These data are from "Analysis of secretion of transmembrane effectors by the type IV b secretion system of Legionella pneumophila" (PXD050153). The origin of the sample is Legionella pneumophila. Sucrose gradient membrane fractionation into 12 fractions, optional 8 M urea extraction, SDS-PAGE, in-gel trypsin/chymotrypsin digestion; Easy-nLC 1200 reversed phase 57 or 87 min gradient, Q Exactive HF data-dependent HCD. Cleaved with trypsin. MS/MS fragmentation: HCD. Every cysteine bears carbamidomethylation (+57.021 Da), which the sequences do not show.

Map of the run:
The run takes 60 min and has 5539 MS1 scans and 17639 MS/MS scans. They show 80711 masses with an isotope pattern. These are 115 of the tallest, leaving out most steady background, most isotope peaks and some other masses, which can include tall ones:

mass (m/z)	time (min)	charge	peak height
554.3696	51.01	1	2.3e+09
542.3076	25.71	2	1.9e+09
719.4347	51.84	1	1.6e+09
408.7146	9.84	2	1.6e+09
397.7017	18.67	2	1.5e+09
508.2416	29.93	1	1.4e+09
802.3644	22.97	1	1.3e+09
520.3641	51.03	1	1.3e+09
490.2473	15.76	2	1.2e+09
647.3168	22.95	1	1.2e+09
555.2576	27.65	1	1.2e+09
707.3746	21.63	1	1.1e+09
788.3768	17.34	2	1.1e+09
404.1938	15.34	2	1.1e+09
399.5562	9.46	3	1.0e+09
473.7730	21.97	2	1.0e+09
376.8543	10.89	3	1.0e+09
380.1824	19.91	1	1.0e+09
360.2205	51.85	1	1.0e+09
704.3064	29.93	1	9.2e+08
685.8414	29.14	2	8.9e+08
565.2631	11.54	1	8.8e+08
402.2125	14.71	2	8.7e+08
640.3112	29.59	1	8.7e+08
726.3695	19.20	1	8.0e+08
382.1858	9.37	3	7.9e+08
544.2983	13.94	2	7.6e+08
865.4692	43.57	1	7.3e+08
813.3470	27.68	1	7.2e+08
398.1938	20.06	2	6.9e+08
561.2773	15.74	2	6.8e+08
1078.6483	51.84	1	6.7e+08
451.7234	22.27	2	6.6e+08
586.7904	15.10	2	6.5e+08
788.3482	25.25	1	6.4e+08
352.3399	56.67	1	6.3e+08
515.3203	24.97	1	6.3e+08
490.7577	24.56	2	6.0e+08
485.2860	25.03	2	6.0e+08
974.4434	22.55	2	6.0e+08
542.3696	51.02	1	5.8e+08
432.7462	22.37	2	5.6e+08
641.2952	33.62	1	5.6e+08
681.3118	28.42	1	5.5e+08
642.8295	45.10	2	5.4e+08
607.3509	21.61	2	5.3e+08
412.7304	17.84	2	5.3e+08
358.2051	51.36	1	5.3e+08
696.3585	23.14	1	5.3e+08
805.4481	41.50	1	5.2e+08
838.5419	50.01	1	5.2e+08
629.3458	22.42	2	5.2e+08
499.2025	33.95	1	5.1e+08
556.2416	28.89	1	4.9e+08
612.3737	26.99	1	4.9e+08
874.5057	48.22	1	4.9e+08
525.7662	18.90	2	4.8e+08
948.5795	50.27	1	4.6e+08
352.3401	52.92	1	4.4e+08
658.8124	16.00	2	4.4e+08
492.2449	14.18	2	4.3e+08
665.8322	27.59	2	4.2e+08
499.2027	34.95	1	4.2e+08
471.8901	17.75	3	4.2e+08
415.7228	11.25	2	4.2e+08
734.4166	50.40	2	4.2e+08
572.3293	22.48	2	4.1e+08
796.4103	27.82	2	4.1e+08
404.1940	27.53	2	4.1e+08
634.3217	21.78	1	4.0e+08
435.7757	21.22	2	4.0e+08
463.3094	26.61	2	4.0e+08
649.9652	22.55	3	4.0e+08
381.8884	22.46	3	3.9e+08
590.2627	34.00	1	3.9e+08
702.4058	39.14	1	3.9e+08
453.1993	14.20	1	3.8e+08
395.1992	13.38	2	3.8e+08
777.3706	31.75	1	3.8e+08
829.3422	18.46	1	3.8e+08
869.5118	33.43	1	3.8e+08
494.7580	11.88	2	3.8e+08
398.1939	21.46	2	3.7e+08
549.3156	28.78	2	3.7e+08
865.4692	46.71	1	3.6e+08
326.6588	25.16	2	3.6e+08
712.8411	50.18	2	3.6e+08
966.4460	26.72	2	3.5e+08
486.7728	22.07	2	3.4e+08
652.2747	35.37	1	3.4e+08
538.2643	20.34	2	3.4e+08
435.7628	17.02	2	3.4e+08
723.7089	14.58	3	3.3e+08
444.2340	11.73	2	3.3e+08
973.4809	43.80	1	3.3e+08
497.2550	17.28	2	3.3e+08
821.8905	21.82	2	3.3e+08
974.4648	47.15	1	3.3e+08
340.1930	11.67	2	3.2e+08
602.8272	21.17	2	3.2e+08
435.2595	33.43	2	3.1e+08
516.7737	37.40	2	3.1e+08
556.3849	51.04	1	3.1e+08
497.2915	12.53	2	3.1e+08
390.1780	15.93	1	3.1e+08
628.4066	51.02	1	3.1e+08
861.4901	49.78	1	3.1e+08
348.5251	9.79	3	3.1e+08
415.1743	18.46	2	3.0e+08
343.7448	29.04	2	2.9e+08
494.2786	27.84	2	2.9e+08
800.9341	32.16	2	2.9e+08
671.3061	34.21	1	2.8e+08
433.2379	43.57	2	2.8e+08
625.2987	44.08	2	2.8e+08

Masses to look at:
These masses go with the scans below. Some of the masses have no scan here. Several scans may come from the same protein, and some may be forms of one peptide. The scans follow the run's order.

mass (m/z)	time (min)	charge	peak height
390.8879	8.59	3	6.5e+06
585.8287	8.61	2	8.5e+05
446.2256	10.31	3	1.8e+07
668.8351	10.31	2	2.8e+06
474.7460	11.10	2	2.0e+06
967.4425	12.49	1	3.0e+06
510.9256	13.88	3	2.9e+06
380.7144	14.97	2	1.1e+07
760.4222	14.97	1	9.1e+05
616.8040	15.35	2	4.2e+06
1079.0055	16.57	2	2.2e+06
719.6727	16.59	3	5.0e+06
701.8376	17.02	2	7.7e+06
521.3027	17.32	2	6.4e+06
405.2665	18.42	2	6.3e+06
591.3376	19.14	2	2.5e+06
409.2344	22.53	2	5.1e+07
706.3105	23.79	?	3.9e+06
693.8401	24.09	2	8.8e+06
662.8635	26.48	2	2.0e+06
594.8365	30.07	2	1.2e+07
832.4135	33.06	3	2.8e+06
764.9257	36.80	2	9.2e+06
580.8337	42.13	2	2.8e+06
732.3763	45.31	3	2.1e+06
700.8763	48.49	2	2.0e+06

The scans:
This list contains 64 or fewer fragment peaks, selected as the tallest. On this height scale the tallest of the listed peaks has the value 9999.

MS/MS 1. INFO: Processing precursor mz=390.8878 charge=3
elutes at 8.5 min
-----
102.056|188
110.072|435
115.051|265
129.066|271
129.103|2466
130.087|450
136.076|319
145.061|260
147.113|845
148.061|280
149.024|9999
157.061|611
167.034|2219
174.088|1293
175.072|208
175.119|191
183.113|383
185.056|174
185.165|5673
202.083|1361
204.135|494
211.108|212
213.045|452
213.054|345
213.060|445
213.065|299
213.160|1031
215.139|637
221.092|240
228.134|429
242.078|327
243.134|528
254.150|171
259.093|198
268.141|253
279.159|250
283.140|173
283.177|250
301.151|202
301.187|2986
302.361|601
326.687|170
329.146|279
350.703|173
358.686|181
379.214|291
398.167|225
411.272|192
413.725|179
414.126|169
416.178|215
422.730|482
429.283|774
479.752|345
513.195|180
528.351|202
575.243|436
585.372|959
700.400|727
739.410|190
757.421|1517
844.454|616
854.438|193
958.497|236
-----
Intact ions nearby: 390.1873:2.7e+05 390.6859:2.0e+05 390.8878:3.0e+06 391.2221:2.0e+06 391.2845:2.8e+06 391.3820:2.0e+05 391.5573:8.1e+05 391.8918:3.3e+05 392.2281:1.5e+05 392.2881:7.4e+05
Explained peaks: 147.113 (y1), 204.135 (y2), 301.187 (y3), 429.283 (y4), 528.351 (y5), 585.372 (y6), 700.400 (y7), 350.703 (y7 2+), 757.421 (y8), 379.214 (y8 2+), 844.454 (y9), 422.730 (y9 2+), 958.497 (y10), 479.752 (y10 2+), 213.160 (b2), 129.103 (y1-H2O), 130.087 (y1-NH3), 283.177 (y3-H2O), 411.272 (y4-H2O), 413.725 (y9-H2O 2+), 185.165 (a2), 329.146 (internal-GN[+0.9840]GV)
Possible sequences: {"VINSGN[+0.9840]GVKPGK": "99%"}
Source protein: Outer membrane protein MIP (mip, Q5ZXE0)

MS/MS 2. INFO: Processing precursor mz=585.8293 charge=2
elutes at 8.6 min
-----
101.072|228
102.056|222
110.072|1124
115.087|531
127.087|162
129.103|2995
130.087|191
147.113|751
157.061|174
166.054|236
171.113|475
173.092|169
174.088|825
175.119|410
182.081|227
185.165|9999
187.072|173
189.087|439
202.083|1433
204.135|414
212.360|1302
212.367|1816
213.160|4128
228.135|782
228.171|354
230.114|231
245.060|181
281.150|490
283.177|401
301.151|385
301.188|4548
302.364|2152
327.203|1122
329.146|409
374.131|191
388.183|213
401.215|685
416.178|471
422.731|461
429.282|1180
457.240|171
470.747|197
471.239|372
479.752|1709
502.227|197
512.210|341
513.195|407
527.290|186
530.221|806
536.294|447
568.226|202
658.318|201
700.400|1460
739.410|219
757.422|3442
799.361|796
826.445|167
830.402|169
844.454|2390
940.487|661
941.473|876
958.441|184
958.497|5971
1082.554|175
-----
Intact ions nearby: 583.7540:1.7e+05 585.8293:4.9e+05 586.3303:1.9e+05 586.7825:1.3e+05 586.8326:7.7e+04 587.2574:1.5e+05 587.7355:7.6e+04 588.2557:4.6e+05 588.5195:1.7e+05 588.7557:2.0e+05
Same neutral mass as scan 1, in a different charge state and at about the same time. The peaks in common include that scan's y3, y4, y7, y8, y9, y9 2+, y10 and y10 2+.
Explained peaks: 147.113 (y1), 204.135 (y2), 301.188 (y3), 429.282 (y4), 700.400 (y7), 757.422 (y8), 844.454 (y9), 422.731 (y9 2+), 958.497 (y10), 479.752 (y10 2+), 536.294 (y11 2+), 213.160 (b2), 327.203 (b3), 129.103 (y1-H2O), 130.087 (y1-NH3), 283.177 (y3-H2O), 826.445 (y9-H2O), 940.487 (y10-H2O), 941.473 (y10-NH3), 470.747 (y10-H2O 2+), 471.239 (y10-NH3 2+), 527.290 (y11-H2O 2+), 185.165 (a2), 174.088 (internal-NS-CO), 202.083 (internal-NS), 228.135 (internal-IN), 228.171 (internal-VK), 329.146 (internal-GN[+0.9840]GV), 374.131 (internal-NSGN[+0.9840])
Possible sequences: {"VINSGN[+0.9840]GVKPGK": "95%"}
Source protein: Outer membrane protein MIP (mip, Q5ZXE0)

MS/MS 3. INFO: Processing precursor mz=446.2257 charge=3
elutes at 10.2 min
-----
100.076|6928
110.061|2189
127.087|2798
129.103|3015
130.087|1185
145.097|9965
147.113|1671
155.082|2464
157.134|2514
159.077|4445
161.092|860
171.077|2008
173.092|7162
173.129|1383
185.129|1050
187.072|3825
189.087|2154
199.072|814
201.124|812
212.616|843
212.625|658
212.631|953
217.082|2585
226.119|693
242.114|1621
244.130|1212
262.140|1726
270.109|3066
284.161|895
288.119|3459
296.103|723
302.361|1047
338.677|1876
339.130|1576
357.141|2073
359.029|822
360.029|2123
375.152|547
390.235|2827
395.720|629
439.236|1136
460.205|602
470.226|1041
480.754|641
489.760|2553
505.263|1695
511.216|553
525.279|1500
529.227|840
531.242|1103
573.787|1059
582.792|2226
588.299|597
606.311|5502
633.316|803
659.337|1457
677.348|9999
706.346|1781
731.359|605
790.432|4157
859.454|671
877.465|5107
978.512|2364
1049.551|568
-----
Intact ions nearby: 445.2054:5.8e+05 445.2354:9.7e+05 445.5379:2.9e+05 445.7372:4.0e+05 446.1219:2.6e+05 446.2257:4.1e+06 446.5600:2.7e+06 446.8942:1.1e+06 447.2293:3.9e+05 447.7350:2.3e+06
Explained peaks: 147.113 (y1), 262.140 (y2), 390.235 (y3), 505.263 (y4), 606.311 (y5), 677.348 (y6), 790.432 (y7), 395.720 (y7 2+), 877.465 (y8), 439.236 (y8 2+), 978.512 (y9), 489.760 (y9 2+), 1049.551 (y10), 525.279 (y10 2+), 582.792 (y11 2+), 633.316 (y12 2+), 173.092 (b2), 288.119 (b3), 460.205 (b5), 731.359 (b8), 129.103 (y1-H2O), 130.087 (y1-NH3), 244.130 (y2-H2O), 588.299 (y5-H2O), 659.337 (y6-H2O), 859.454 (y8-H2O), 480.754 (y9-H2O 2+), 573.787 (y11-H2O 2+), 155.082 (b2-H2O), 270.109 (b3-H2O), 529.227 (b6-H2O), 145.097 (a2), 157.134 (internal-LA-CO), 159.077 (internal-DA-CO), 161.092 (internal-TS-CO), 171.077 (internal-TS-H2O), 173.129 (internal-SL-CO), 185.129 (internal-LA), 187.072 (internal-DA), 189.087 (internal-TS), 199.072 (internal-TD-H2O), 201.124 (internal-SL), 217.082 (internal-TD), 375.152 (internal-DATS)
Possible sequences: {"ATDATSLATDKDK": "99%"}
Source protein: Outer membrane protein MIP (mip, Q5ZXE0)

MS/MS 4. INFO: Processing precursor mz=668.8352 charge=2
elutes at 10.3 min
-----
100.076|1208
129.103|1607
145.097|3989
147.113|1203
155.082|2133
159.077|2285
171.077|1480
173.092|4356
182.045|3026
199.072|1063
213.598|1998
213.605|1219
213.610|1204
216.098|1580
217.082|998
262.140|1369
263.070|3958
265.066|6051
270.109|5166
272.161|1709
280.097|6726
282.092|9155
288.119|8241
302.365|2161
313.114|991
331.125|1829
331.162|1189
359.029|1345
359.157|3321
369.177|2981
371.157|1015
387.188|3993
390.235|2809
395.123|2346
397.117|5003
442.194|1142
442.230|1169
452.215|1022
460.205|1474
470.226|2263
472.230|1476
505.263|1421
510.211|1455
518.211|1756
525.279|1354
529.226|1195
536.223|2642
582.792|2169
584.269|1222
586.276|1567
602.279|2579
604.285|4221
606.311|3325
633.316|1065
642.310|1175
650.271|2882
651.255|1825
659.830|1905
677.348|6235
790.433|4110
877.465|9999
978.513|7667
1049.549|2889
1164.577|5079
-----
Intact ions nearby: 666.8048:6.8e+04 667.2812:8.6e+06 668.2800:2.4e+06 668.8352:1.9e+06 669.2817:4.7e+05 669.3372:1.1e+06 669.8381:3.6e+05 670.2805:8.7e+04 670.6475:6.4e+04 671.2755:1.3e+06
Same neutral mass as scan 3, in a different charge state and at about the same time. Recurring here: scan 3's y6, y7, y8, y9, y10, y10 2+, y11 2+ and y12 2+.
Explained peaks: 147.113 (y1), 262.140 (y2), 390.235 (y3), 505.263 (y4), 606.311 (y5), 677.348 (y6), 790.433 (y7), 877.465 (y8), 978.513 (y9), 1049.549 (y10), 525.279 (y10 2+), 1164.577 (y11), 582.792 (y11 2+), 633.316 (y12 2+), 173.092 (b2), 288.119 (b3), 359.157 (b4), 460.205 (b5), 129.103 (y1-H2O), 155.082 (b2-H2O), 270.109 (b3-H2O), 442.194 (b5-H2O), 529.226 (b6-H2O), 642.310 (b7-H2O), 145.097 (a2), 331.162 (a4), 659.830 (prec-H2O 2+), 199.072 (internal-TD-H2O), 217.082 (internal-TD), 272.161 (internal-SLA)
Possible sequences: {"ATDATSLATDKDK": "99%"}
Source protein: Outer membrane protein MIP (mip, Q5ZXE0)

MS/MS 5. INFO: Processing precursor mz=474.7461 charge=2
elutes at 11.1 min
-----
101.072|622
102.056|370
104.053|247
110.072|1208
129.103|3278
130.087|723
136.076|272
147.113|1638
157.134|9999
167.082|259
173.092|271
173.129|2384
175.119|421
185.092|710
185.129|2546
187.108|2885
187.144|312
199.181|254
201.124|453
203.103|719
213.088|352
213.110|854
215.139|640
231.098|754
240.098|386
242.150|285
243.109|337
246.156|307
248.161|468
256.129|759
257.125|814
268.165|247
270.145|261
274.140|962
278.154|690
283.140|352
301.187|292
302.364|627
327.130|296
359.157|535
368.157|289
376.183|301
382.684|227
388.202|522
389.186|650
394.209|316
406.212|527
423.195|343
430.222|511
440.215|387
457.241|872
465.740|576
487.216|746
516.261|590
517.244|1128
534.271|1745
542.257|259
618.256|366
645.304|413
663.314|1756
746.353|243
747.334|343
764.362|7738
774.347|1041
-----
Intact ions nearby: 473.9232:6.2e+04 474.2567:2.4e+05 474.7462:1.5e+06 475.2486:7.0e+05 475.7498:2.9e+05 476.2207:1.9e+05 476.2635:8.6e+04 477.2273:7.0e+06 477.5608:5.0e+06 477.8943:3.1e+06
Explained peaks: 147.113 (y1), 278.154 (y2), 406.212 (y3), 534.271 (y4), 663.314 (y5), 764.362 (y6), 382.684 (y6 2+), 185.129 (b2), 129.103 (y1-H2O), 130.087 (y1-NH3), 388.202 (y3-H2O), 389.186 (y3-NH3), 516.261 (y4-H2O), 517.244 (y4-NH3), 645.304 (y5-H2O), 746.353 (y6-H2O), 747.334 (y6-NH3), 430.222 (y7-H2O 2+), 268.165 (b3-H2O), 157.134 (a2), 465.740 (prec-H2O 2+), 187.144 (internal-LT-CO), 203.103 (internal-TE-CO), 213.088 (internal-TE-H2O), 215.139 (internal-LT), 231.098 (internal-TE), 257.125 (internal-QQ), 359.157 (internal-TEQ), 487.216 (internal-TEQQ), 101.072 (Q immonium), 102.056 (E immonium), 104.053 (M immonium)
Possible sequences: {"ALTEQQMK": "99%"}
Source protein: Outer membrane protein MIP (mip, Q5ZXE0)

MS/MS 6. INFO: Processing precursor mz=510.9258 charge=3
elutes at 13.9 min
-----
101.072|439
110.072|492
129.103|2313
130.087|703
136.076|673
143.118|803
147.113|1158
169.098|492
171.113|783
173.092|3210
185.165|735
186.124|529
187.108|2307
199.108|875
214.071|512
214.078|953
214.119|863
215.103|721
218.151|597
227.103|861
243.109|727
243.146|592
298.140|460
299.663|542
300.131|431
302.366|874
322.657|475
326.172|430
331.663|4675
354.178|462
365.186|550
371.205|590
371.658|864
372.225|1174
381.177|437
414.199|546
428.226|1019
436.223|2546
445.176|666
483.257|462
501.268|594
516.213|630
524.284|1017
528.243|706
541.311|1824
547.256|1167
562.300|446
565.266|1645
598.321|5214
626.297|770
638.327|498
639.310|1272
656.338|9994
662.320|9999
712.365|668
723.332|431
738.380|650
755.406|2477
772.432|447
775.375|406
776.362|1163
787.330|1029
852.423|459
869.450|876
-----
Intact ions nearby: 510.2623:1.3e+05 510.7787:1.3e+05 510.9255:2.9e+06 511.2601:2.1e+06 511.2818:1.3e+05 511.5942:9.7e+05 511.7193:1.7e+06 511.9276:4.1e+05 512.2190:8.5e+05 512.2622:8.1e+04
Explained peaks: 147.113 (y1), 218.151 (y2), 365.186 (y3), 436.223 (y4), 565.266 (y5), 662.320 (y6), 331.663 (y6 2+), 776.362 (y7), 243.146 (b2), 371.205 (b3), 428.226 (b4), 541.311 (b5), 656.338 (b6), 755.406 (b7), 869.450 (b8), 129.103 (y1-H2O), 130.087 (y1-NH3), 372.225 (y4-CH4SO), 501.268 (y5-CH4SO), 547.256 (y5-H2O), 598.321 (y6-CH4SO), 299.663 (y6-CH4SO 2+), 322.657 (y6-H2O 2+), 712.365 (y7-CH4SO), 354.178 (b3-NH3), 524.284 (b5-NH3), 638.327 (b6-H2O), 639.310 (b6-NH3), 738.380 (b7-NH3), 852.423 (b8-NH3), 143.118 (internal-GI-CO), 171.113 (internal-GI), 186.124 (internal-VN-CO), 187.108 (internal-DV-CO), 199.108 (internal-PE-CO), 214.119 (internal-VN), 215.103 (internal-DV), 227.103 (internal-PE), 243.109 (internal-NQ), 298.140 (internal-PEA), 300.131 (internal-NQG), 414.199 (internal-QGID), 445.176 (internal-PEAM[+15.9949]), 516.213 (internal-PEAM[+15.9949]A), 101.072 (Q immonium)
Possible sequences: {"KNQGIDVNPEAM[+15.9949]AK": "99%"}
Source protein: Outer membrane protein MIP (mip, Q5ZXE0)

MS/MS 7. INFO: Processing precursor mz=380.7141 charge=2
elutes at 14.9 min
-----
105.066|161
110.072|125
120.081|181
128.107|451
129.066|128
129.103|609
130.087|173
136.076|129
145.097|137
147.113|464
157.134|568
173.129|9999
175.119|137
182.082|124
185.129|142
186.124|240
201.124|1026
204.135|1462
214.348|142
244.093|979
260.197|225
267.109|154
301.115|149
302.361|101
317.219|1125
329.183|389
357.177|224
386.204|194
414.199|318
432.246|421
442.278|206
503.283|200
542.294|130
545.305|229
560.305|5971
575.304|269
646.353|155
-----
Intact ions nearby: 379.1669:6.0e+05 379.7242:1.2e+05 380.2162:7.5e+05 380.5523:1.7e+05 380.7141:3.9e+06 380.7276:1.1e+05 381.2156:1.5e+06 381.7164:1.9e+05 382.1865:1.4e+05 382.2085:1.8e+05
Explained peaks: 147.113 (y1), 204.135 (y2), 317.219 (y3), 432.246 (y4), 503.283 (y5), 560.305 (y6), 201.124 (b2), 329.183 (b4), 129.103 (y1-H2O), 130.087 (y1-NH3), 186.124 (y2-H2O), 542.294 (y6-H2O), 173.129 (a2), 129.066 (internal-GA), 244.093 (internal-GAD), 357.177 (internal-IGAD)
Possible sequences: {"SIGADLGK": "99%"}
Source protein: Outer membrane protein MIP (mip, Q5ZXE0)

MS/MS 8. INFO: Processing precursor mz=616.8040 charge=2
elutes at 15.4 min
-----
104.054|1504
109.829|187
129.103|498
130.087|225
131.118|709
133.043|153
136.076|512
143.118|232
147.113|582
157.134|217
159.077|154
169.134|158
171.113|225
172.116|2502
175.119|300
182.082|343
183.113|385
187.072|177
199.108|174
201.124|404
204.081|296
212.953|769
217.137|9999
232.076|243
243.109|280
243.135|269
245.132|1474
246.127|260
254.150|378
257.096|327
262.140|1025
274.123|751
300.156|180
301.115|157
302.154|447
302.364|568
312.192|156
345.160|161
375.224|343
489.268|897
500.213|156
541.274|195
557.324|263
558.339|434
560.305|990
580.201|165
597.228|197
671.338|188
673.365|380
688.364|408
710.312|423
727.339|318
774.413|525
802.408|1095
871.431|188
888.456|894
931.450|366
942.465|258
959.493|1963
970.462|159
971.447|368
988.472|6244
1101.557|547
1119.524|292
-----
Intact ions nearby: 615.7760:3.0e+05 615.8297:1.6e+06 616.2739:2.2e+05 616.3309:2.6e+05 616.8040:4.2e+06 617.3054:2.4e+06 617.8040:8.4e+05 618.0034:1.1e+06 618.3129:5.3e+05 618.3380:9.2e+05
Explained peaks: 147.113 (y1), 262.140 (y2), 375.224 (y3), 489.268 (y4), 560.305 (y5), 688.364 (y6), 802.408 (y7), 931.450 (y8), 988.472 (y9), 1101.557 (y10), 245.132 (b2), 302.154 (b3), 129.103 (y1-H2O), 130.087 (y1-NH3), 671.338 (y6-NH3), 970.462 (y9-H2O), 217.137 (a2), 143.118 (internal-IG-CO), 159.077 (internal-GE-CO), 171.113 (internal-IG), 187.072 (internal-GE), 243.109 (internal-NQ), 300.156 (internal-IGE), 301.115 (internal-GEN), 104.054 (M immonium)
Possible sequences: {"MIGENQANIDK": "99%"}
Source protein: Peptidase M12B domain-containing protein (JBJ86_13460, A0AAN5T1S5)

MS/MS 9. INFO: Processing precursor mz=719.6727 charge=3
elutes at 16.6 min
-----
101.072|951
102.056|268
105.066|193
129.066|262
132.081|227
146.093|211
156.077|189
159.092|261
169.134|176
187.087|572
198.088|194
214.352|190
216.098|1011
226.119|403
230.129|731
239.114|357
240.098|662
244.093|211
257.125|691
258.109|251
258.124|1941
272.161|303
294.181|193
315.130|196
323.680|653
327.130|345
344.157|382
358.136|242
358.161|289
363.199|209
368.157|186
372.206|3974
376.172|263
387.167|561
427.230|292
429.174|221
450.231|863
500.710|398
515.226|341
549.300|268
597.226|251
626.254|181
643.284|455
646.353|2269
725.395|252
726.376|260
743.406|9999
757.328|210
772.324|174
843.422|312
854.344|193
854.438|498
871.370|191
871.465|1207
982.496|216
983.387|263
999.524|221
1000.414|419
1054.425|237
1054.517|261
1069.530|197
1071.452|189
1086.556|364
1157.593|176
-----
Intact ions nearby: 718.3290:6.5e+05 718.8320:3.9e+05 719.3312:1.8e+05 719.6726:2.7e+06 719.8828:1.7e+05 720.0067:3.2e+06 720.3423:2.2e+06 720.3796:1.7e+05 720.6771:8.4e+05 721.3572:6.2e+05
Explained peaks: 363.199 (y3), 450.231 (y4), 549.300 (y5), 646.353 (y6), 323.680 (y6 2+), 743.406 (y7), 372.206 (y7 2+), 871.465 (y8), 999.524 (y9), 1086.556 (y10), 1157.593 (y11), 258.124 (b2), 387.167 (b3), 515.226 (b4), 643.284 (b5), 757.328 (b6), 871.370 (b7), 1000.414 (b8), 1071.452 (b9), 725.395 (y7-H2O), 726.376 (y7-NH3), 854.438 (y8-NH3), 427.230 (y8-H2O 2+), 982.496 (y9-NH3), 1069.530 (y10-NH3), 626.254 (b5-NH3), 854.344 (b7-NH3), 983.387 (b8-NH3), 1054.425 (b9-NH3), 230.129 (a2), 198.088 (internal-SQ-H2O), 216.098 (internal-SQ), 226.119 (internal-QP), 240.098 (internal-EQ-H2O), 244.093 (internal-NE), 257.125 (internal-QQ), 258.109 (internal-EQ), 294.181 (internal-PPV), 315.130 (internal-NEA), 344.157 (internal-SQQ), 358.136 (internal-NNE), 429.174 (internal-NNEA), 101.072 (Q immonium), 102.056 (E immonium), 159.092 (W immonium)
Possible sequences: {"AWEQQNNEASQQPPVSTSR": "99%"}
Source protein: Peptidase M12B domain-containing protein (JBJ86_13460, A0AAN5T1S5)

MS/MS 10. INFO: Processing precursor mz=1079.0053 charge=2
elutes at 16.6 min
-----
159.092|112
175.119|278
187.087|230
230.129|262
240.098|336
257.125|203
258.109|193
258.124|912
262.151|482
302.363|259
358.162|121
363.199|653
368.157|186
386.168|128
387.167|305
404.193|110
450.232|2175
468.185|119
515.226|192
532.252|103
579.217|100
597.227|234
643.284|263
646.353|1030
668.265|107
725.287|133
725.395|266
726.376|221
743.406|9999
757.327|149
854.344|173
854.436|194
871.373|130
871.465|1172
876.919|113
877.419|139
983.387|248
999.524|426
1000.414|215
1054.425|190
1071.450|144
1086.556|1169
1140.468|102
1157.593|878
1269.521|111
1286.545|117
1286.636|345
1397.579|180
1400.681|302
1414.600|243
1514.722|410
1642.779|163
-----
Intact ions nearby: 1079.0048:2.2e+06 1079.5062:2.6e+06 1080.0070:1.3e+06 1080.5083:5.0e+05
Same neutral mass as scan 9, at another charge and at about the same time. Shared peaks include scan 9's y3, y4, y6, y7, y8, y9, y10 and y11.
Explained peaks: 175.119 (y1), 262.151 (y2), 363.199 (y3), 450.232 (y4), 646.353 (y6), 743.406 (y7), 871.465 (y8), 999.524 (y9), 1086.556 (y10), 1157.593 (y11), 1286.636 (y12), 1400.681 (y13), 1514.722 (y14), 1642.779 (y15), 258.124 (b2), 387.167 (b3), 515.226 (b4), 643.284 (b5), 757.327 (b6), 871.373 (b7), 1000.414 (b8), 1071.450 (b9), 1286.545 (b11), 1414.600 (b12), 725.395 (y7-H2O), 726.376 (y7-NH3), 854.436 (y8-NH3), 876.919 (y16-H2O 2+), 854.344 (b7-NH3), 983.387 (b8-NH3), 1054.425 (b9-NH3), 1140.468 (b10-H2O), 1269.521 (b11-NH3), 1397.579 (b12-NH3), 230.129 (a2), 240.098 (internal-EQ-H2O), 257.125 (internal-QQ), 258.109 (internal-EQ), 368.157 (internal-EQQ-H2O), 386.168 (internal-EQQ), 159.092 (W immonium), 877.419 (y16-H2O 2+ 13C)
Possible sequences: {"AWEQQNNEASQQPPVSTSR": "99%"}
Source protein: Peptidase M12B domain-containing protein (JBJ86_13460, A0AAN5T1S5)

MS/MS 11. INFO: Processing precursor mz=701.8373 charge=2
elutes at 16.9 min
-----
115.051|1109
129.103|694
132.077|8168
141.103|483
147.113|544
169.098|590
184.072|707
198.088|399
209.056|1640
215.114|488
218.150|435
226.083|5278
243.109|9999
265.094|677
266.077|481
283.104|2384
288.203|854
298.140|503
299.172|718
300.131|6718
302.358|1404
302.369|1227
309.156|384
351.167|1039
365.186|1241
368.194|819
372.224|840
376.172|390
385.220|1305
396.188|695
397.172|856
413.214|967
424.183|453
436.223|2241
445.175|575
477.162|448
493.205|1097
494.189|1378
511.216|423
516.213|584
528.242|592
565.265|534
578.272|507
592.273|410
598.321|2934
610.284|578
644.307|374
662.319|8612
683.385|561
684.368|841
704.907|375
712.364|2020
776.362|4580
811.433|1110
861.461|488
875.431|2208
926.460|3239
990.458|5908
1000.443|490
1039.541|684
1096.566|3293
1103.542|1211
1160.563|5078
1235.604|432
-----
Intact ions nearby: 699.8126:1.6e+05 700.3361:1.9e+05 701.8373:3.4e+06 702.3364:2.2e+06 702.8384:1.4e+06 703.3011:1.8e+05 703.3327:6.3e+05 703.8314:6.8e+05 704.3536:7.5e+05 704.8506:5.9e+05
Relative to scan 6, the neutral mass is about 128.10 Da lighter. Recurring here: that scan's y1, y2, y3, y4, y5, y6 and y7. Moved by the same mass: scan 6's b3 to 243.109 (b2 here), b4 to 300.131 (b3 here), b5 to 413.214 (b4 here), b6 to 528.242 (b5 here).
Explained peaks: 147.113 (y1), 218.150 (y2), 365.186 (y3), 436.223 (y4), 565.265 (y5), 662.319 (y6), 776.362 (y7), 875.431 (y8), 990.458 (y9), 1103.542 (y10), 1160.563 (y11), 243.109 (b2), 300.131 (b3), 413.214 (b4), 528.242 (b5), 129.103 (y1-H2O), 372.224 (y4-CH4SO), 598.321 (y6-CH4SO), 644.307 (y6-H2O), 712.364 (y7-CH4SO), 811.433 (y8-CH4SO), 926.460 (y9-CH4SO), 1039.541 (y10-CH4SO), 1096.566 (y11-CH4SO), 226.083 (b2-NH3), 283.104 (b3-NH3), 396.188 (b4-NH3), 511.216 (b5-NH3), 610.284 (b6-NH3), 215.114 (a2), 385.220 (a4), 298.140 (internal-PEA), 299.172 (internal-QGI), 445.175 (internal-PEAM[+15.9949]), 516.213 (internal-PEAM[+15.9949]A)
Possible sequences: {"NQGIDVNPEAM[+15.9949]AK": "99%"}
Source protein: Outer membrane protein MIP (mip, Q5ZXE0)

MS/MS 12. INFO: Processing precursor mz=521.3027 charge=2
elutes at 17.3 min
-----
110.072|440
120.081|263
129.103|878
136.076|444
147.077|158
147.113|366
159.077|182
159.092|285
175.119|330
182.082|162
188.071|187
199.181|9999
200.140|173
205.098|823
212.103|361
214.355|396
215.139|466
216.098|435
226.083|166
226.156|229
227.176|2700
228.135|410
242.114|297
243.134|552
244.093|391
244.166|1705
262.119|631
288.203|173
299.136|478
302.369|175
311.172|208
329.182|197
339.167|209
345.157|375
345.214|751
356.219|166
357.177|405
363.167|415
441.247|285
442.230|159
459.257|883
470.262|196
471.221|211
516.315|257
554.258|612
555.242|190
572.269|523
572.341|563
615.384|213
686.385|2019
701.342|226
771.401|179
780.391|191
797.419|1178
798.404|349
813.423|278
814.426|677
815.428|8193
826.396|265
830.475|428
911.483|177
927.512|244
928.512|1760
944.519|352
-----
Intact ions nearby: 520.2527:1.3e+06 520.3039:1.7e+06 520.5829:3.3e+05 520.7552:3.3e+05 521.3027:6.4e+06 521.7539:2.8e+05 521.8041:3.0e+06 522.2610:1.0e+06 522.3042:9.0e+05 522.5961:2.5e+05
Explained peaks: 147.113 (y1), 244.166 (y2), 345.214 (y3), 459.257 (y4), 572.341 (y5), 686.385 (y6), 815.428 (y7), 928.512 (y8), 227.176 (b2), 356.219 (b3), 470.262 (b4), 129.103 (y1-H2O), 226.156 (y2-H2O), 441.247 (y4-H2O), 442.230 (y4-NH3), 797.419 (y7-H2O), 798.404 (y7-NH3), 911.483 (y8-NH3), 199.181 (a2), 200.140 (internal-NI-CO), 215.139 (internal-IE-CO), 216.098 (internal-NT), 226.083 (internal-EN-H2O), 228.135 (internal-NI), 243.134 (internal-IE), 244.093 (internal-EN), 311.172 (internal-INT-H2O), 329.182 (internal-INT), 339.167 (internal-IEN-H2O), 357.177 (internal-IEN), 471.221 (internal-ENIN)
Possible sequences: {"IIENINTPK": "99%"}
Source protein: Peptidase M12B domain-containing protein (JBJ86_13460, A0AAN5T1S5)

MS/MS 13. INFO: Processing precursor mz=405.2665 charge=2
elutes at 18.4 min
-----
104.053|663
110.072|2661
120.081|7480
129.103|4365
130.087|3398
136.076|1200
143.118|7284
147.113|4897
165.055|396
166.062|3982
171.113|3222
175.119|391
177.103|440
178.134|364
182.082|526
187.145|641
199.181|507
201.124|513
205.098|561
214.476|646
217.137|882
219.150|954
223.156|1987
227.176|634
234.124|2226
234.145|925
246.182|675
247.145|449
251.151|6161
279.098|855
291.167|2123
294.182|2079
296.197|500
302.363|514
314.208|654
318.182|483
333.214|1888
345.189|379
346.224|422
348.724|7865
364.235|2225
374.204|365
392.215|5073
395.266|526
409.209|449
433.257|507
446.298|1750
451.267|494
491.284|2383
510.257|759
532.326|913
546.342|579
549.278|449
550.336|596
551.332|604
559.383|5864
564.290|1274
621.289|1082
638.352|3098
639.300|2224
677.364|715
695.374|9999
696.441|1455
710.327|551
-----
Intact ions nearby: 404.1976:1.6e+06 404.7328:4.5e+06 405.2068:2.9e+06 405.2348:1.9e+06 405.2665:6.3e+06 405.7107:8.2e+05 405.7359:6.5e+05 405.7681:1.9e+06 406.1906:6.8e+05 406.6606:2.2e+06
Explained peaks: 147.113 (y1), 246.182 (y2), 333.214 (y3), 446.298 (y4), 559.383 (y5), 696.441 (y6), 348.724 (y6 2+), 251.151 (b2), 364.235 (b3), 129.103 (y1-H2O), 130.087 (y1-NH3), 346.224 (b3-H2O), 546.342 (b5-H2O), 223.156 (a2), 296.197 (internal-LIS-H2O), 314.208 (internal-LIS), 451.267 (internal-HLIS), 110.072 (H immonium)
Possible sequences: {"IHLISVK": "99%"}
Source protein: Outer membrane protein MIP (mip, Q5ZXE0)

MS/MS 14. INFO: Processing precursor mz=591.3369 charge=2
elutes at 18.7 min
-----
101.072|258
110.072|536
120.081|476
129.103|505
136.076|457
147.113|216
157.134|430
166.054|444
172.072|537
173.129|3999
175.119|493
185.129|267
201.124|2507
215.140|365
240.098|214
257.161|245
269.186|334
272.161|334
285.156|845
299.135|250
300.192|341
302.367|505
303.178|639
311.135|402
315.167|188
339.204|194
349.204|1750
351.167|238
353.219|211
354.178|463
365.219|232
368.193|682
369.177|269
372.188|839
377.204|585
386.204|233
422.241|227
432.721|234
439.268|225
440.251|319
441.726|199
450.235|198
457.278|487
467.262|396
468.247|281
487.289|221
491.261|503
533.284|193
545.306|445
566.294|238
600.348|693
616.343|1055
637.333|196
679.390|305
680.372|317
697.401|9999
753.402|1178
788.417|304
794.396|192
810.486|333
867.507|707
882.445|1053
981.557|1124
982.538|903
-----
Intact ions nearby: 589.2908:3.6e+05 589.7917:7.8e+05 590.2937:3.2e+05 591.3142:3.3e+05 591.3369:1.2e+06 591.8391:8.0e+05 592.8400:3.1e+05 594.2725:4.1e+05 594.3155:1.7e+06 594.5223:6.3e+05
Explained peaks: 175.119 (y1), 600.348 (y6), 697.401 (y7), 349.204 (y7 2+), 810.486 (y8), 867.507 (y9), 981.557 (y10), 201.124 (b2), 315.167 (b3), 372.188 (b4), 257.161 (y2-NH3), 680.372 (y7-NH3), 354.178 (b4-H2O), 467.262 (b5-H2O), 468.247 (b5-NH3), 173.129 (a2), 172.072 (internal-NG), 272.161 (internal-ATV), 285.156 (internal-NGL), 365.219 (internal-GLPP)
Possible sequences: {"TVNGLPPGATVR": "99%"}
Source protein: Peptidase M12B domain-containing protein (JBJ86_13460, A0AAN5T1S5)

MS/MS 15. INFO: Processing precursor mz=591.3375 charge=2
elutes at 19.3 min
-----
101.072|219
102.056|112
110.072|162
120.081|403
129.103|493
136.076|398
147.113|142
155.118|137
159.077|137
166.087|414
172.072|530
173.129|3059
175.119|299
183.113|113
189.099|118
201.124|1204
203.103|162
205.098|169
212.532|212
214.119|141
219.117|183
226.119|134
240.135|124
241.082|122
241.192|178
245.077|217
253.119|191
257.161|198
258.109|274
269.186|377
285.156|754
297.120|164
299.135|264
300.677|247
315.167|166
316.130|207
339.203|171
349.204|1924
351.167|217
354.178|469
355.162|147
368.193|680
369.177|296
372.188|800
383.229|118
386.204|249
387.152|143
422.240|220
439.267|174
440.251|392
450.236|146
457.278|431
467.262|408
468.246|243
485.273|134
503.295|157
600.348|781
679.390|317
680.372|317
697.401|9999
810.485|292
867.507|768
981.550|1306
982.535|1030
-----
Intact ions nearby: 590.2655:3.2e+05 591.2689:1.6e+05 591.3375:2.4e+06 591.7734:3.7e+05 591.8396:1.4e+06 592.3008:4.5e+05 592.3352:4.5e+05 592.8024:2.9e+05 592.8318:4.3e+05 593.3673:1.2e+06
Same precursor as scan 14. The peaks in common include scan 14's b4, y1, y6, y7, y7 2+, y8, y9 and y10.
Explained peaks: 175.119 (y1), 503.295 (y5), 600.348 (y6), 300.677 (y6 2+), 697.401 (y7), 349.204 (y7 2+), 810.485 (y8), 867.507 (y9), 981.550 (y10), 201.124 (b2), 315.167 (b3), 372.188 (b4), 485.273 (b5), 257.161 (y2-NH3), 680.372 (y7-NH3), 183.113 (b2-H2O), 354.178 (b4-H2O), 355.162 (b4-NH3), 467.262 (b5-H2O), 468.246 (b5-NH3), 173.129 (a2), 457.278 (a5), 172.072 (internal-NG), 214.119 (internal-VN), 226.119 (internal-PGA), 285.156 (internal-NGL)
Possible sequences: {"TVNGLPPGATVR": "99%"}
Source protein: Peptidase M12B domain-containing protein (JBJ86_13460, A0AAN5T1S5)

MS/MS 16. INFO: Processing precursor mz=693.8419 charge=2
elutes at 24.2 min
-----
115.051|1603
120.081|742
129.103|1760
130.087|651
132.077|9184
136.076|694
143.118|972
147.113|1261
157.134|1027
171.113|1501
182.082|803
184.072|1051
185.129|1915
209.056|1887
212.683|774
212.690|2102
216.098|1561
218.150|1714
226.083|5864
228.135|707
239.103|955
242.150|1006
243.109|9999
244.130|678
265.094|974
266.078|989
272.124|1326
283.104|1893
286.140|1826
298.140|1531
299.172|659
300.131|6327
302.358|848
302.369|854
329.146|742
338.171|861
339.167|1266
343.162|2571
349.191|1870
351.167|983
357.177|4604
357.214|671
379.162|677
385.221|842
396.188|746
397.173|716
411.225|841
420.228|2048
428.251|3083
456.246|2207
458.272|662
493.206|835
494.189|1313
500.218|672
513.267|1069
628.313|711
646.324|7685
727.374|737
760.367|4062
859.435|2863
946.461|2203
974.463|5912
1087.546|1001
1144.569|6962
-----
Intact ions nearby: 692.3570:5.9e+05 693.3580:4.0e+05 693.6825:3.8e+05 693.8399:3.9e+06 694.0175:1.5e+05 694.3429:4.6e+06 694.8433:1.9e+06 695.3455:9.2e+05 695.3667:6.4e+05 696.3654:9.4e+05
Compared with scan 11, this peptide measures about 15.99 Da lighter. The peaks in common include scan 11's b2, b3, y1 and y2. Moved by the same mass: that scan's y3 to 349.191, y4 to 420.228, y6 to 646.324, y7 to 760.367, y8 to 859.435.
Explained peaks: 147.113 (y1), 218.150 (y2), 349.191 (y3), 420.228 (y4), 646.324 (y6), 760.367 (y7), 859.435 (y8), 974.463 (y9), 1087.546 (y10), 1144.569 (y11), 243.109 (b2), 300.131 (b3), 129.103 (y1-H2O), 130.087 (y1-NH3), 628.313 (y6-H2O), 226.083 (b2-NH3), 283.104 (b3-NH3), 396.188 (b4-NH3), 143.118 (internal-GI-CO), 171.113 (internal-GI), 286.140 (internal-GID), 298.140 (internal-PEA), 299.172 (internal-QGI), 329.146 (internal-DVN), 500.218 (internal-PEAMA)
Possible sequences: {"NQGIDVNPEAMAK": "99%"}
Source protein: Outer membrane protein MIP (mip, Q5ZXE0)

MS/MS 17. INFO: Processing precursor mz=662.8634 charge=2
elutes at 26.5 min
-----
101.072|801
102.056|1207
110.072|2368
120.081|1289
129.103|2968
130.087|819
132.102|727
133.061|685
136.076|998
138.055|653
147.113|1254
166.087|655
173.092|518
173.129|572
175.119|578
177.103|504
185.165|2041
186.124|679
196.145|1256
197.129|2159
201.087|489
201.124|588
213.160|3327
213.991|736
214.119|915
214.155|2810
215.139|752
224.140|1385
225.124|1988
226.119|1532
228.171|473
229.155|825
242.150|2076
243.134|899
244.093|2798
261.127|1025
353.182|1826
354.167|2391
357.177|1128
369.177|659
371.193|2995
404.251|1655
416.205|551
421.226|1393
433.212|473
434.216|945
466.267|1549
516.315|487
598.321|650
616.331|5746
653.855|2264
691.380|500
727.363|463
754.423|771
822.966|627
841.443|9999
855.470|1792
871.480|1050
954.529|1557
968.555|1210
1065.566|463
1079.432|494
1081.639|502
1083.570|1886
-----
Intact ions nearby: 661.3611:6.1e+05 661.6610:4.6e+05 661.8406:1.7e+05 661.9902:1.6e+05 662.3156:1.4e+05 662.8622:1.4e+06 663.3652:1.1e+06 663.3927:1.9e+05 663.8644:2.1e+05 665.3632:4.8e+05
Explained peaks: 147.113 (y1), 404.251 (y4), 616.331 (y6), 841.443 (y8), 421.226 (y8 2+), 954.529 (y9), 1083.570 (y10), 242.150 (b2), 371.193 (b3), 129.103 (y1-H2O), 130.087 (y1-NH3), 228.171 (y2-H2O), 229.155 (y2-NH3), 598.321 (y6-H2O), 727.363 (y7-NH3), 1065.566 (y10-H2O), 224.140 (b2-H2O), 225.124 (b2-NH3), 353.182 (b3-H2O), 354.167 (b3-NH3), 466.267 (b4-H2O), 691.380 (b6-H2O), 101.072 (a1), 214.155 (a2), 653.855 (prec-H2O 2+), 173.129 (internal-TV-CO), 201.124 (internal-TV), 215.139 (internal-LE-CO), 226.119 (internal-PQ), 243.134 (internal-LE), 102.056 (E immonium)
Possible sequences: {"QLELPQPDGTVK": "99%"}
Source protein: Peptidase M12B domain-containing protein (JBJ86_13460, A0AAN5T1S5)

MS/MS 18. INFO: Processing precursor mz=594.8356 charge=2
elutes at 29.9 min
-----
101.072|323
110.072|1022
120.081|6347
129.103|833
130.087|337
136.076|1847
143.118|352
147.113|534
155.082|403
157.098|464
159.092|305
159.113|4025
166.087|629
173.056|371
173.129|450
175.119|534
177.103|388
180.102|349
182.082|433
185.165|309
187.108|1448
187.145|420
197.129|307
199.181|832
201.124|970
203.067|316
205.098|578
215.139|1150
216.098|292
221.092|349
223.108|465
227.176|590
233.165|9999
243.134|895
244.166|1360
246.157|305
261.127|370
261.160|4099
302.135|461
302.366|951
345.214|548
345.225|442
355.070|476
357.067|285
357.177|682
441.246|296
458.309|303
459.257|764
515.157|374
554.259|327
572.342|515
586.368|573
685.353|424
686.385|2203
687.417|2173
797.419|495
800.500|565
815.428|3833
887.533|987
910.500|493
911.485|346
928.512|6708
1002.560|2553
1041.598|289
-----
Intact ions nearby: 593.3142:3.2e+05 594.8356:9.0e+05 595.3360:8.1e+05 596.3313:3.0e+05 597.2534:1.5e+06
Compared with scan 12, the neutral mass is about 147.07 Da heavier. Shared peaks include scan 12's y1, y2, y3, y4, y5, y6, y7 and y8.
Explained peaks: 147.113 (y1), 244.166 (y2), 345.214 (y3), 459.257 (y4), 572.342 (y5), 686.385 (y6), 815.428 (y7), 928.512 (y8), 1041.598 (y9), 261.160 (b2), 129.103 (y1-H2O), 130.087 (y1-NH3), 441.246 (y4-H2O), 797.419 (y7-H2O), 910.500 (y8-H2O), 911.485 (y8-NH3), 233.165 (a2), 199.181 (internal-II-CO), 215.139 (internal-IE-CO), 216.098 (internal-NT), 227.176 (internal-II), 243.134 (internal-IE), 357.177 (internal-IEN), 120.081 (F immonium)
Possible sequences: {"FIIENINTPK": "99%"}
Source protein: Peptidase M12B domain-containing protein (JBJ86_13460, A0AAN5T1S5)

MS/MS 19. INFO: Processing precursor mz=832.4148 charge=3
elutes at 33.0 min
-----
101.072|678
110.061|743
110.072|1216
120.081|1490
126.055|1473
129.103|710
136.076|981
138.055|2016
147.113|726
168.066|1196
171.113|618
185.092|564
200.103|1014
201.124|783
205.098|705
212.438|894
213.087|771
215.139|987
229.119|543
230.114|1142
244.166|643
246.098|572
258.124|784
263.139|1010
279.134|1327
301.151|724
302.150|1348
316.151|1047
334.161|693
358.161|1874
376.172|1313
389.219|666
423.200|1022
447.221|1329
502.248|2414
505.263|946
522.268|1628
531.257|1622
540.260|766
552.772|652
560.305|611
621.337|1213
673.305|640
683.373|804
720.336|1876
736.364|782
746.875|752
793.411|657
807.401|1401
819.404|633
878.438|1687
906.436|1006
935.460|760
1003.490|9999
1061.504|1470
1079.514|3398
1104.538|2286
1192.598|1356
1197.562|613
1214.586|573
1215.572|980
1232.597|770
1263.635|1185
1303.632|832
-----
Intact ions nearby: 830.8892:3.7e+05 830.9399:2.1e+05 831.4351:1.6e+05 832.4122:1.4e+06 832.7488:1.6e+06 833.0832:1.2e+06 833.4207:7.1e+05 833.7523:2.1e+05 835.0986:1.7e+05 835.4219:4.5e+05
Explained peaks: 147.113 (y1), 447.221 (y4), 560.305 (y5), 720.336 (y6), 819.404 (y7), 906.436 (y8), 1003.490 (y9), 502.248 (y9 2+), 1104.538 (y10), 552.772 (y10 2+), 1232.597 (y11), 1303.632 (y12), 229.119 (b2), 423.200 (b4), 522.268 (b5), 621.337 (b6), 736.364 (b7), 807.401 (b8), 878.438 (b9), 935.460 (b10), 1079.514 (b12), 540.260 (b12 2+), 1192.598 (b13), 1263.635 (b14), 746.875 (b16 2+), 129.103 (y1-H2O), 316.151 (y3-NH3), 1214.586 (y11-H2O), 1215.572 (y11-NH3), 1061.504 (b12-H2O), 531.257 (b12-H2O 2+), 201.124 (a2), 171.113 (internal-IG), 185.092 (internal-PS), 200.103 (internal-AQ), 230.114 (internal-QT), 301.151 (internal-AQT), 101.072 (Q immonium), 110.072 (H immonium)
Possible sequences: {"DIGHVVDAAGSGLAQTPSVCINGEK": "99%"}
Source protein: Peptidase M12B domain-containing protein (JBJ86_13460, A0AAN5T1S5)

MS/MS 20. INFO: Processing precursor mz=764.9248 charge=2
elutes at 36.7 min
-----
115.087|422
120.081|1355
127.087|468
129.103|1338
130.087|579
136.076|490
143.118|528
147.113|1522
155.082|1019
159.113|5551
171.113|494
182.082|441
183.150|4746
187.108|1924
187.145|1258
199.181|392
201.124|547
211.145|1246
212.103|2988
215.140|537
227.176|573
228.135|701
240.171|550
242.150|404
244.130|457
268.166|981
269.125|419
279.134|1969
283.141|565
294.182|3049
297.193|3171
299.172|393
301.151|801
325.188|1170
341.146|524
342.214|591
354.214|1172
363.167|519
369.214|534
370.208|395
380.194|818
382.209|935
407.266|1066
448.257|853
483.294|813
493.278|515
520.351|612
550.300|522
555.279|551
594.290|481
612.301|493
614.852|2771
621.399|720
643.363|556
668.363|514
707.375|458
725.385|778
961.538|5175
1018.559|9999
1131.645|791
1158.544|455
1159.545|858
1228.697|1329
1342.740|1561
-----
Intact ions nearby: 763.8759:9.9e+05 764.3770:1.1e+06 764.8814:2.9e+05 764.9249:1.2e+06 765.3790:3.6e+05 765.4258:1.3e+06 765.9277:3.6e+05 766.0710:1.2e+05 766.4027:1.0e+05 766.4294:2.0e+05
Explained peaks: 147.113 (y1), 294.182 (y2), 407.266 (y3), 520.351 (y4), 621.399 (y5), 961.538 (y8), 1018.559 (y9), 1131.645 (y10), 1228.697 (y11), 614.852 (y11 2+), 643.363 (y12 2+), 1342.740 (y13), 187.108 (b2), 244.130 (b3), 301.151 (b4), 129.103 (y1-H2O), 130.087 (y1-NH3), 283.141 (b4-H2O), 380.194 (b5-H2O), 493.278 (b6-H2O), 550.300 (b7-H2O), 159.113 (a2), 127.087 (internal-GP-CO), 143.118 (internal-IG-CO), 155.082 (internal-GP), 171.113 (internal-IG), 183.150 (internal-PI-CO), 187.145 (internal-TL-CO), 199.181 (internal-LI-CO), 211.145 (internal-PI), 212.103 (internal-PN), 215.140 (internal-TL), 227.176 (internal-LI), 268.166 (internal-GPI), 269.125 (internal-GPN), 325.188 (internal-GGPI), 341.146 (internal-PNE), 382.209 (internal-IGPN), 555.279 (internal-PNETL), 668.363 (internal-PNETLI), 120.081 (F immonium)
Possible sequences: {"SVGGPIGPNETLIFK": "99%"}
Source protein: Outer membrane protein MIP (mip, Q5ZXE0)

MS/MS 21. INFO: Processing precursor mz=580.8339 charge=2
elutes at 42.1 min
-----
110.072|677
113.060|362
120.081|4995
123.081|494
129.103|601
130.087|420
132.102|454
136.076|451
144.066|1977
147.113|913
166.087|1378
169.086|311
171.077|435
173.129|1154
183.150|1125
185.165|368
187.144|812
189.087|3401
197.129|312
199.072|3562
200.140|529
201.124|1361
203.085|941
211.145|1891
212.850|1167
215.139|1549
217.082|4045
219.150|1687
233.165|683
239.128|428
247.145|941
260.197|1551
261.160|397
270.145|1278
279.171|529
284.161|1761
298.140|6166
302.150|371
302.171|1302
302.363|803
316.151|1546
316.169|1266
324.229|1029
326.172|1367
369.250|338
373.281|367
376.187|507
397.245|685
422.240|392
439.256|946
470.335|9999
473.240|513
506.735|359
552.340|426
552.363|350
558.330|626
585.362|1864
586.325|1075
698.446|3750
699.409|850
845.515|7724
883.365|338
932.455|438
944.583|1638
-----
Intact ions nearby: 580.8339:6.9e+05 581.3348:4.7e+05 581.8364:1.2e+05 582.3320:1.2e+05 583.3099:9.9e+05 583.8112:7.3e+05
Explained peaks: 147.113 (y1), 260.197 (y2), 373.281 (y3), 470.335 (y4), 585.362 (y5), 698.446 (y6), 845.515 (y7), 944.583 (y8), 217.082 (b2), 316.151 (b3), 129.103 (y1-H2O), 130.087 (y1-NH3), 199.072 (b2-H2O), 298.140 (b3-H2O), 189.087 (a2), 173.129 (internal-TV-CO), 183.150 (internal-PL-CO), 201.124 (internal-TV), 211.145 (internal-PL), 219.150 (internal-VF-CO), 233.165 (internal-FI-CO), 247.145 (internal-VF), 261.160 (internal-FI), 324.229 (internal-PLI), 326.172 (internal-IDP), 376.187 (internal-FID), 439.256 (internal-IDPL), 473.240 (internal-FIDP), 120.081 (F immonium)
Possible sequences: {"DTVFIDPLIK": "99%"}
Source protein: Peptidase M12B domain-containing protein (JBJ86_13460, A0AAN5T1S5)

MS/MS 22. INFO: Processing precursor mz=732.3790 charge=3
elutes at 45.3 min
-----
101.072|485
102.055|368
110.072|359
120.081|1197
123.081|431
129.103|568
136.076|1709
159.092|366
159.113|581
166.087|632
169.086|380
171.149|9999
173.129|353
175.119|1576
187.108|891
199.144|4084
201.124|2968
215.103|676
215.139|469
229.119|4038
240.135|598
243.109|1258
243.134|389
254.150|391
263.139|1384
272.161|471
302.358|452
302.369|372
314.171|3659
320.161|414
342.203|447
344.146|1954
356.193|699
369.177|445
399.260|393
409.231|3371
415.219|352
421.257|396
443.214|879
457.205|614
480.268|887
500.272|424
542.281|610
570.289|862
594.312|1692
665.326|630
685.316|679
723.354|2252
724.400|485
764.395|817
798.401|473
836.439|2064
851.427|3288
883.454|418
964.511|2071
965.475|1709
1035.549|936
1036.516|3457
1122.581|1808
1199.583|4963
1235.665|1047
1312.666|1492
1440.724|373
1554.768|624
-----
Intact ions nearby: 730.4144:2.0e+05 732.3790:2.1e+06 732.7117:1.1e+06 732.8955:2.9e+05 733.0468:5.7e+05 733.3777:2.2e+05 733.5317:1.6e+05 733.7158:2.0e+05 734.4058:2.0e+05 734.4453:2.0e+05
Explained peaks: 175.119 (y1), 409.231 (y3), 480.268 (y4), 594.312 (y5), 723.354 (y6), 836.439 (y7), 965.475 (y8), 1036.516 (y9), 1199.583 (y10), 1312.666 (y11), 1440.724 (y12), 1554.768 (y13), 199.144 (b2), 314.171 (b3), 542.281 (b5), 883.454 (b8), 171.149 (a2), 187.108 (internal-VD-CO), 201.124 (internal-DI-CO), 215.103 (internal-VD), 215.139 (internal-EL-CO), 229.119 (internal-DI), 243.109 (internal-NQ), 243.134 (internal-EL), 344.146 (internal-DID), 356.193 (internal-NQL), 443.214 (internal-VDID), 457.205 (internal-DVNQ), 101.072 (Q immonium), 102.055 (E immonium), 110.072 (H immonium), 136.076 (Y immonium)
Possible sequences: {"VVDIDVNQLYAELENAPHR": "99%"}
Source protein: Peptidase M12B domain-containing protein (JBJ86_13460, A0AAN5T1S5)

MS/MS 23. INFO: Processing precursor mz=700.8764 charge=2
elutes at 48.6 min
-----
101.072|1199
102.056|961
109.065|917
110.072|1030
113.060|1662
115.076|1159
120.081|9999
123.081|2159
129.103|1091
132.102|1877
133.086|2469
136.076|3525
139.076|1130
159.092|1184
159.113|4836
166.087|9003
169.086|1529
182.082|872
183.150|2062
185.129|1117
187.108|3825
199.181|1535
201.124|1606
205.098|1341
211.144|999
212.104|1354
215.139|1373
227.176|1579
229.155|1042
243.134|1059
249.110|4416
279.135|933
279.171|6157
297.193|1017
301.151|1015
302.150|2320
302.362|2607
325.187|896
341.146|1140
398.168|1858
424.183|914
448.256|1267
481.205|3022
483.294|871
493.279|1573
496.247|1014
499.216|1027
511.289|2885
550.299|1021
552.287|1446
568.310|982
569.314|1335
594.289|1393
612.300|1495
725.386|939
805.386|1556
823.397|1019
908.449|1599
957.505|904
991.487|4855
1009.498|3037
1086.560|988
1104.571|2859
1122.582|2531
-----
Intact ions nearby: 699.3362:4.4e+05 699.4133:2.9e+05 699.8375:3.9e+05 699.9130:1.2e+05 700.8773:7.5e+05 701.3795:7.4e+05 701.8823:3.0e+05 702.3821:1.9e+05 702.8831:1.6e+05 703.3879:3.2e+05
Against scan 20, this peptide measures about 128.10 Da lighter. Recurring here: that scan's b2 and b4. Moved by the same mass: scan 20's y2 to 166.087 (y1 here), y3 to 279.171 (y2 here).
Explained peaks: 166.087 (y1), 279.171 (y2), 187.108 (b2), 301.151 (b4), 511.289 (b6), 568.310 (b7), 908.449 (b10), 1009.498 (b11), 1122.582 (b12), 493.279 (b6-H2O), 550.299 (b7-H2O), 991.487 (b11-H2O), 1104.571 (b12-H2O), 159.113 (a2), 483.294 (a6), 183.150 (internal-PI-CO), 199.181 (internal-LI-CO), 211.144 (internal-PI), 212.104 (internal-PN), 215.139 (internal-TL), 227.176 (internal-LI), 325.187 (internal-GGPI), 341.146 (internal-PNE), 398.168 (internal-GPNE), 102.056 (E immonium), 120.081 (F immonium)
Possible sequences: {"SVGGPIGPNETLIF": "99%"}
Source protein: Outer membrane protein MIP (mip, Q5ZXE0)

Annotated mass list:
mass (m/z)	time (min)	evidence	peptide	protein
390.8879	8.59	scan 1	VINSGN[+0.9840]GVKPGK	mip
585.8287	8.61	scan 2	VINSGN[+0.9840]GVKPGK	mip
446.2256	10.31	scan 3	ATDATSLATDKDK	mip
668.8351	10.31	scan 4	ATDATSLATDKDK	mip
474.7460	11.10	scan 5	ALTEQQMK	mip
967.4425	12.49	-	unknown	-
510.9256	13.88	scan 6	KNQGIDVNPEAM[+15.9949]AK	mip
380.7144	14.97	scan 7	SIGADLGK	mip
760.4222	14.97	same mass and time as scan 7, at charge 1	SIGADLGK	mip
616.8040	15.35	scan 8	MIGENQANIDK	Peptidase M12B domain-containing protein (A0AAN5T1S5)
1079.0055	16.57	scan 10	AWEQQNNEASQQPPVSTSR	Peptidase M12B domain-containing protein (A0AAN5T1S5)
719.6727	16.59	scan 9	AWEQQNNEASQQPPVSTSR	Peptidase M12B domain-containing protein (A0AAN5T1S5)
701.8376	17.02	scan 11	NQGIDVNPEAM[+15.9949]AK	mip
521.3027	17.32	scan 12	IIENINTPK	Peptidase M12B domain-containing protein (A0AAN5T1S5)
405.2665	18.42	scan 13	IHLISVK	mip
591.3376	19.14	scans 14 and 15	TVNGLPPGATVR	Peptidase M12B domain-containing protein (A0AAN5T1S5)
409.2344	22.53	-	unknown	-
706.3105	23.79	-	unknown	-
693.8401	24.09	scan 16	NQGIDVNPEAMAK	mip
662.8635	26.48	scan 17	QLELPQPDGTVK	Peptidase M12B domain-containing protein (A0AAN5T1S5)
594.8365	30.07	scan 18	FIIENINTPK	Peptidase M12B domain-containing protein (A0AAN5T1S5)
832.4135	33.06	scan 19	DIGHVVDAAGSGLAQTPSVCINGEK	Peptidase M12B domain-containing protein (A0AAN5T1S5)
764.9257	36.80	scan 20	SVGGPIGPNETLIFK	mip
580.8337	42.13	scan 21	DTVFIDPLIK	Peptidase M12B domain-containing protein (A0AAN5T1S5)
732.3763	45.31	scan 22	VVDIDVNQLYAELENAPHR	Peptidase M12B domain-containing protein (A0AAN5T1S5)
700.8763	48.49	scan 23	SVGGPIGPNETLIF	mip

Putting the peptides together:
- Scans 1, 2, 3, 4, 5, 6, 7, 11, 13, 16, 20 and 23: 9 peptides of Outer membrane protein MIP (mip, Q5ZXE0). These scans cover residues 21-33, 37-44, 47-60, 72-79, 132-143 and 209-230 of its 233 residues.
- Scans 8, 9, 10, 12, 14, 15, 17, 18, 19, 21 and 22: 9 peptides of Peptidase M12B domain-containing protein (JBJ86_13460, A0AAN5T1S5). These scans cover residues 61-79, 89-100, 155-164, 286-296, 304-328, 465-483, 692-703 and 711-720 of its 748 residues.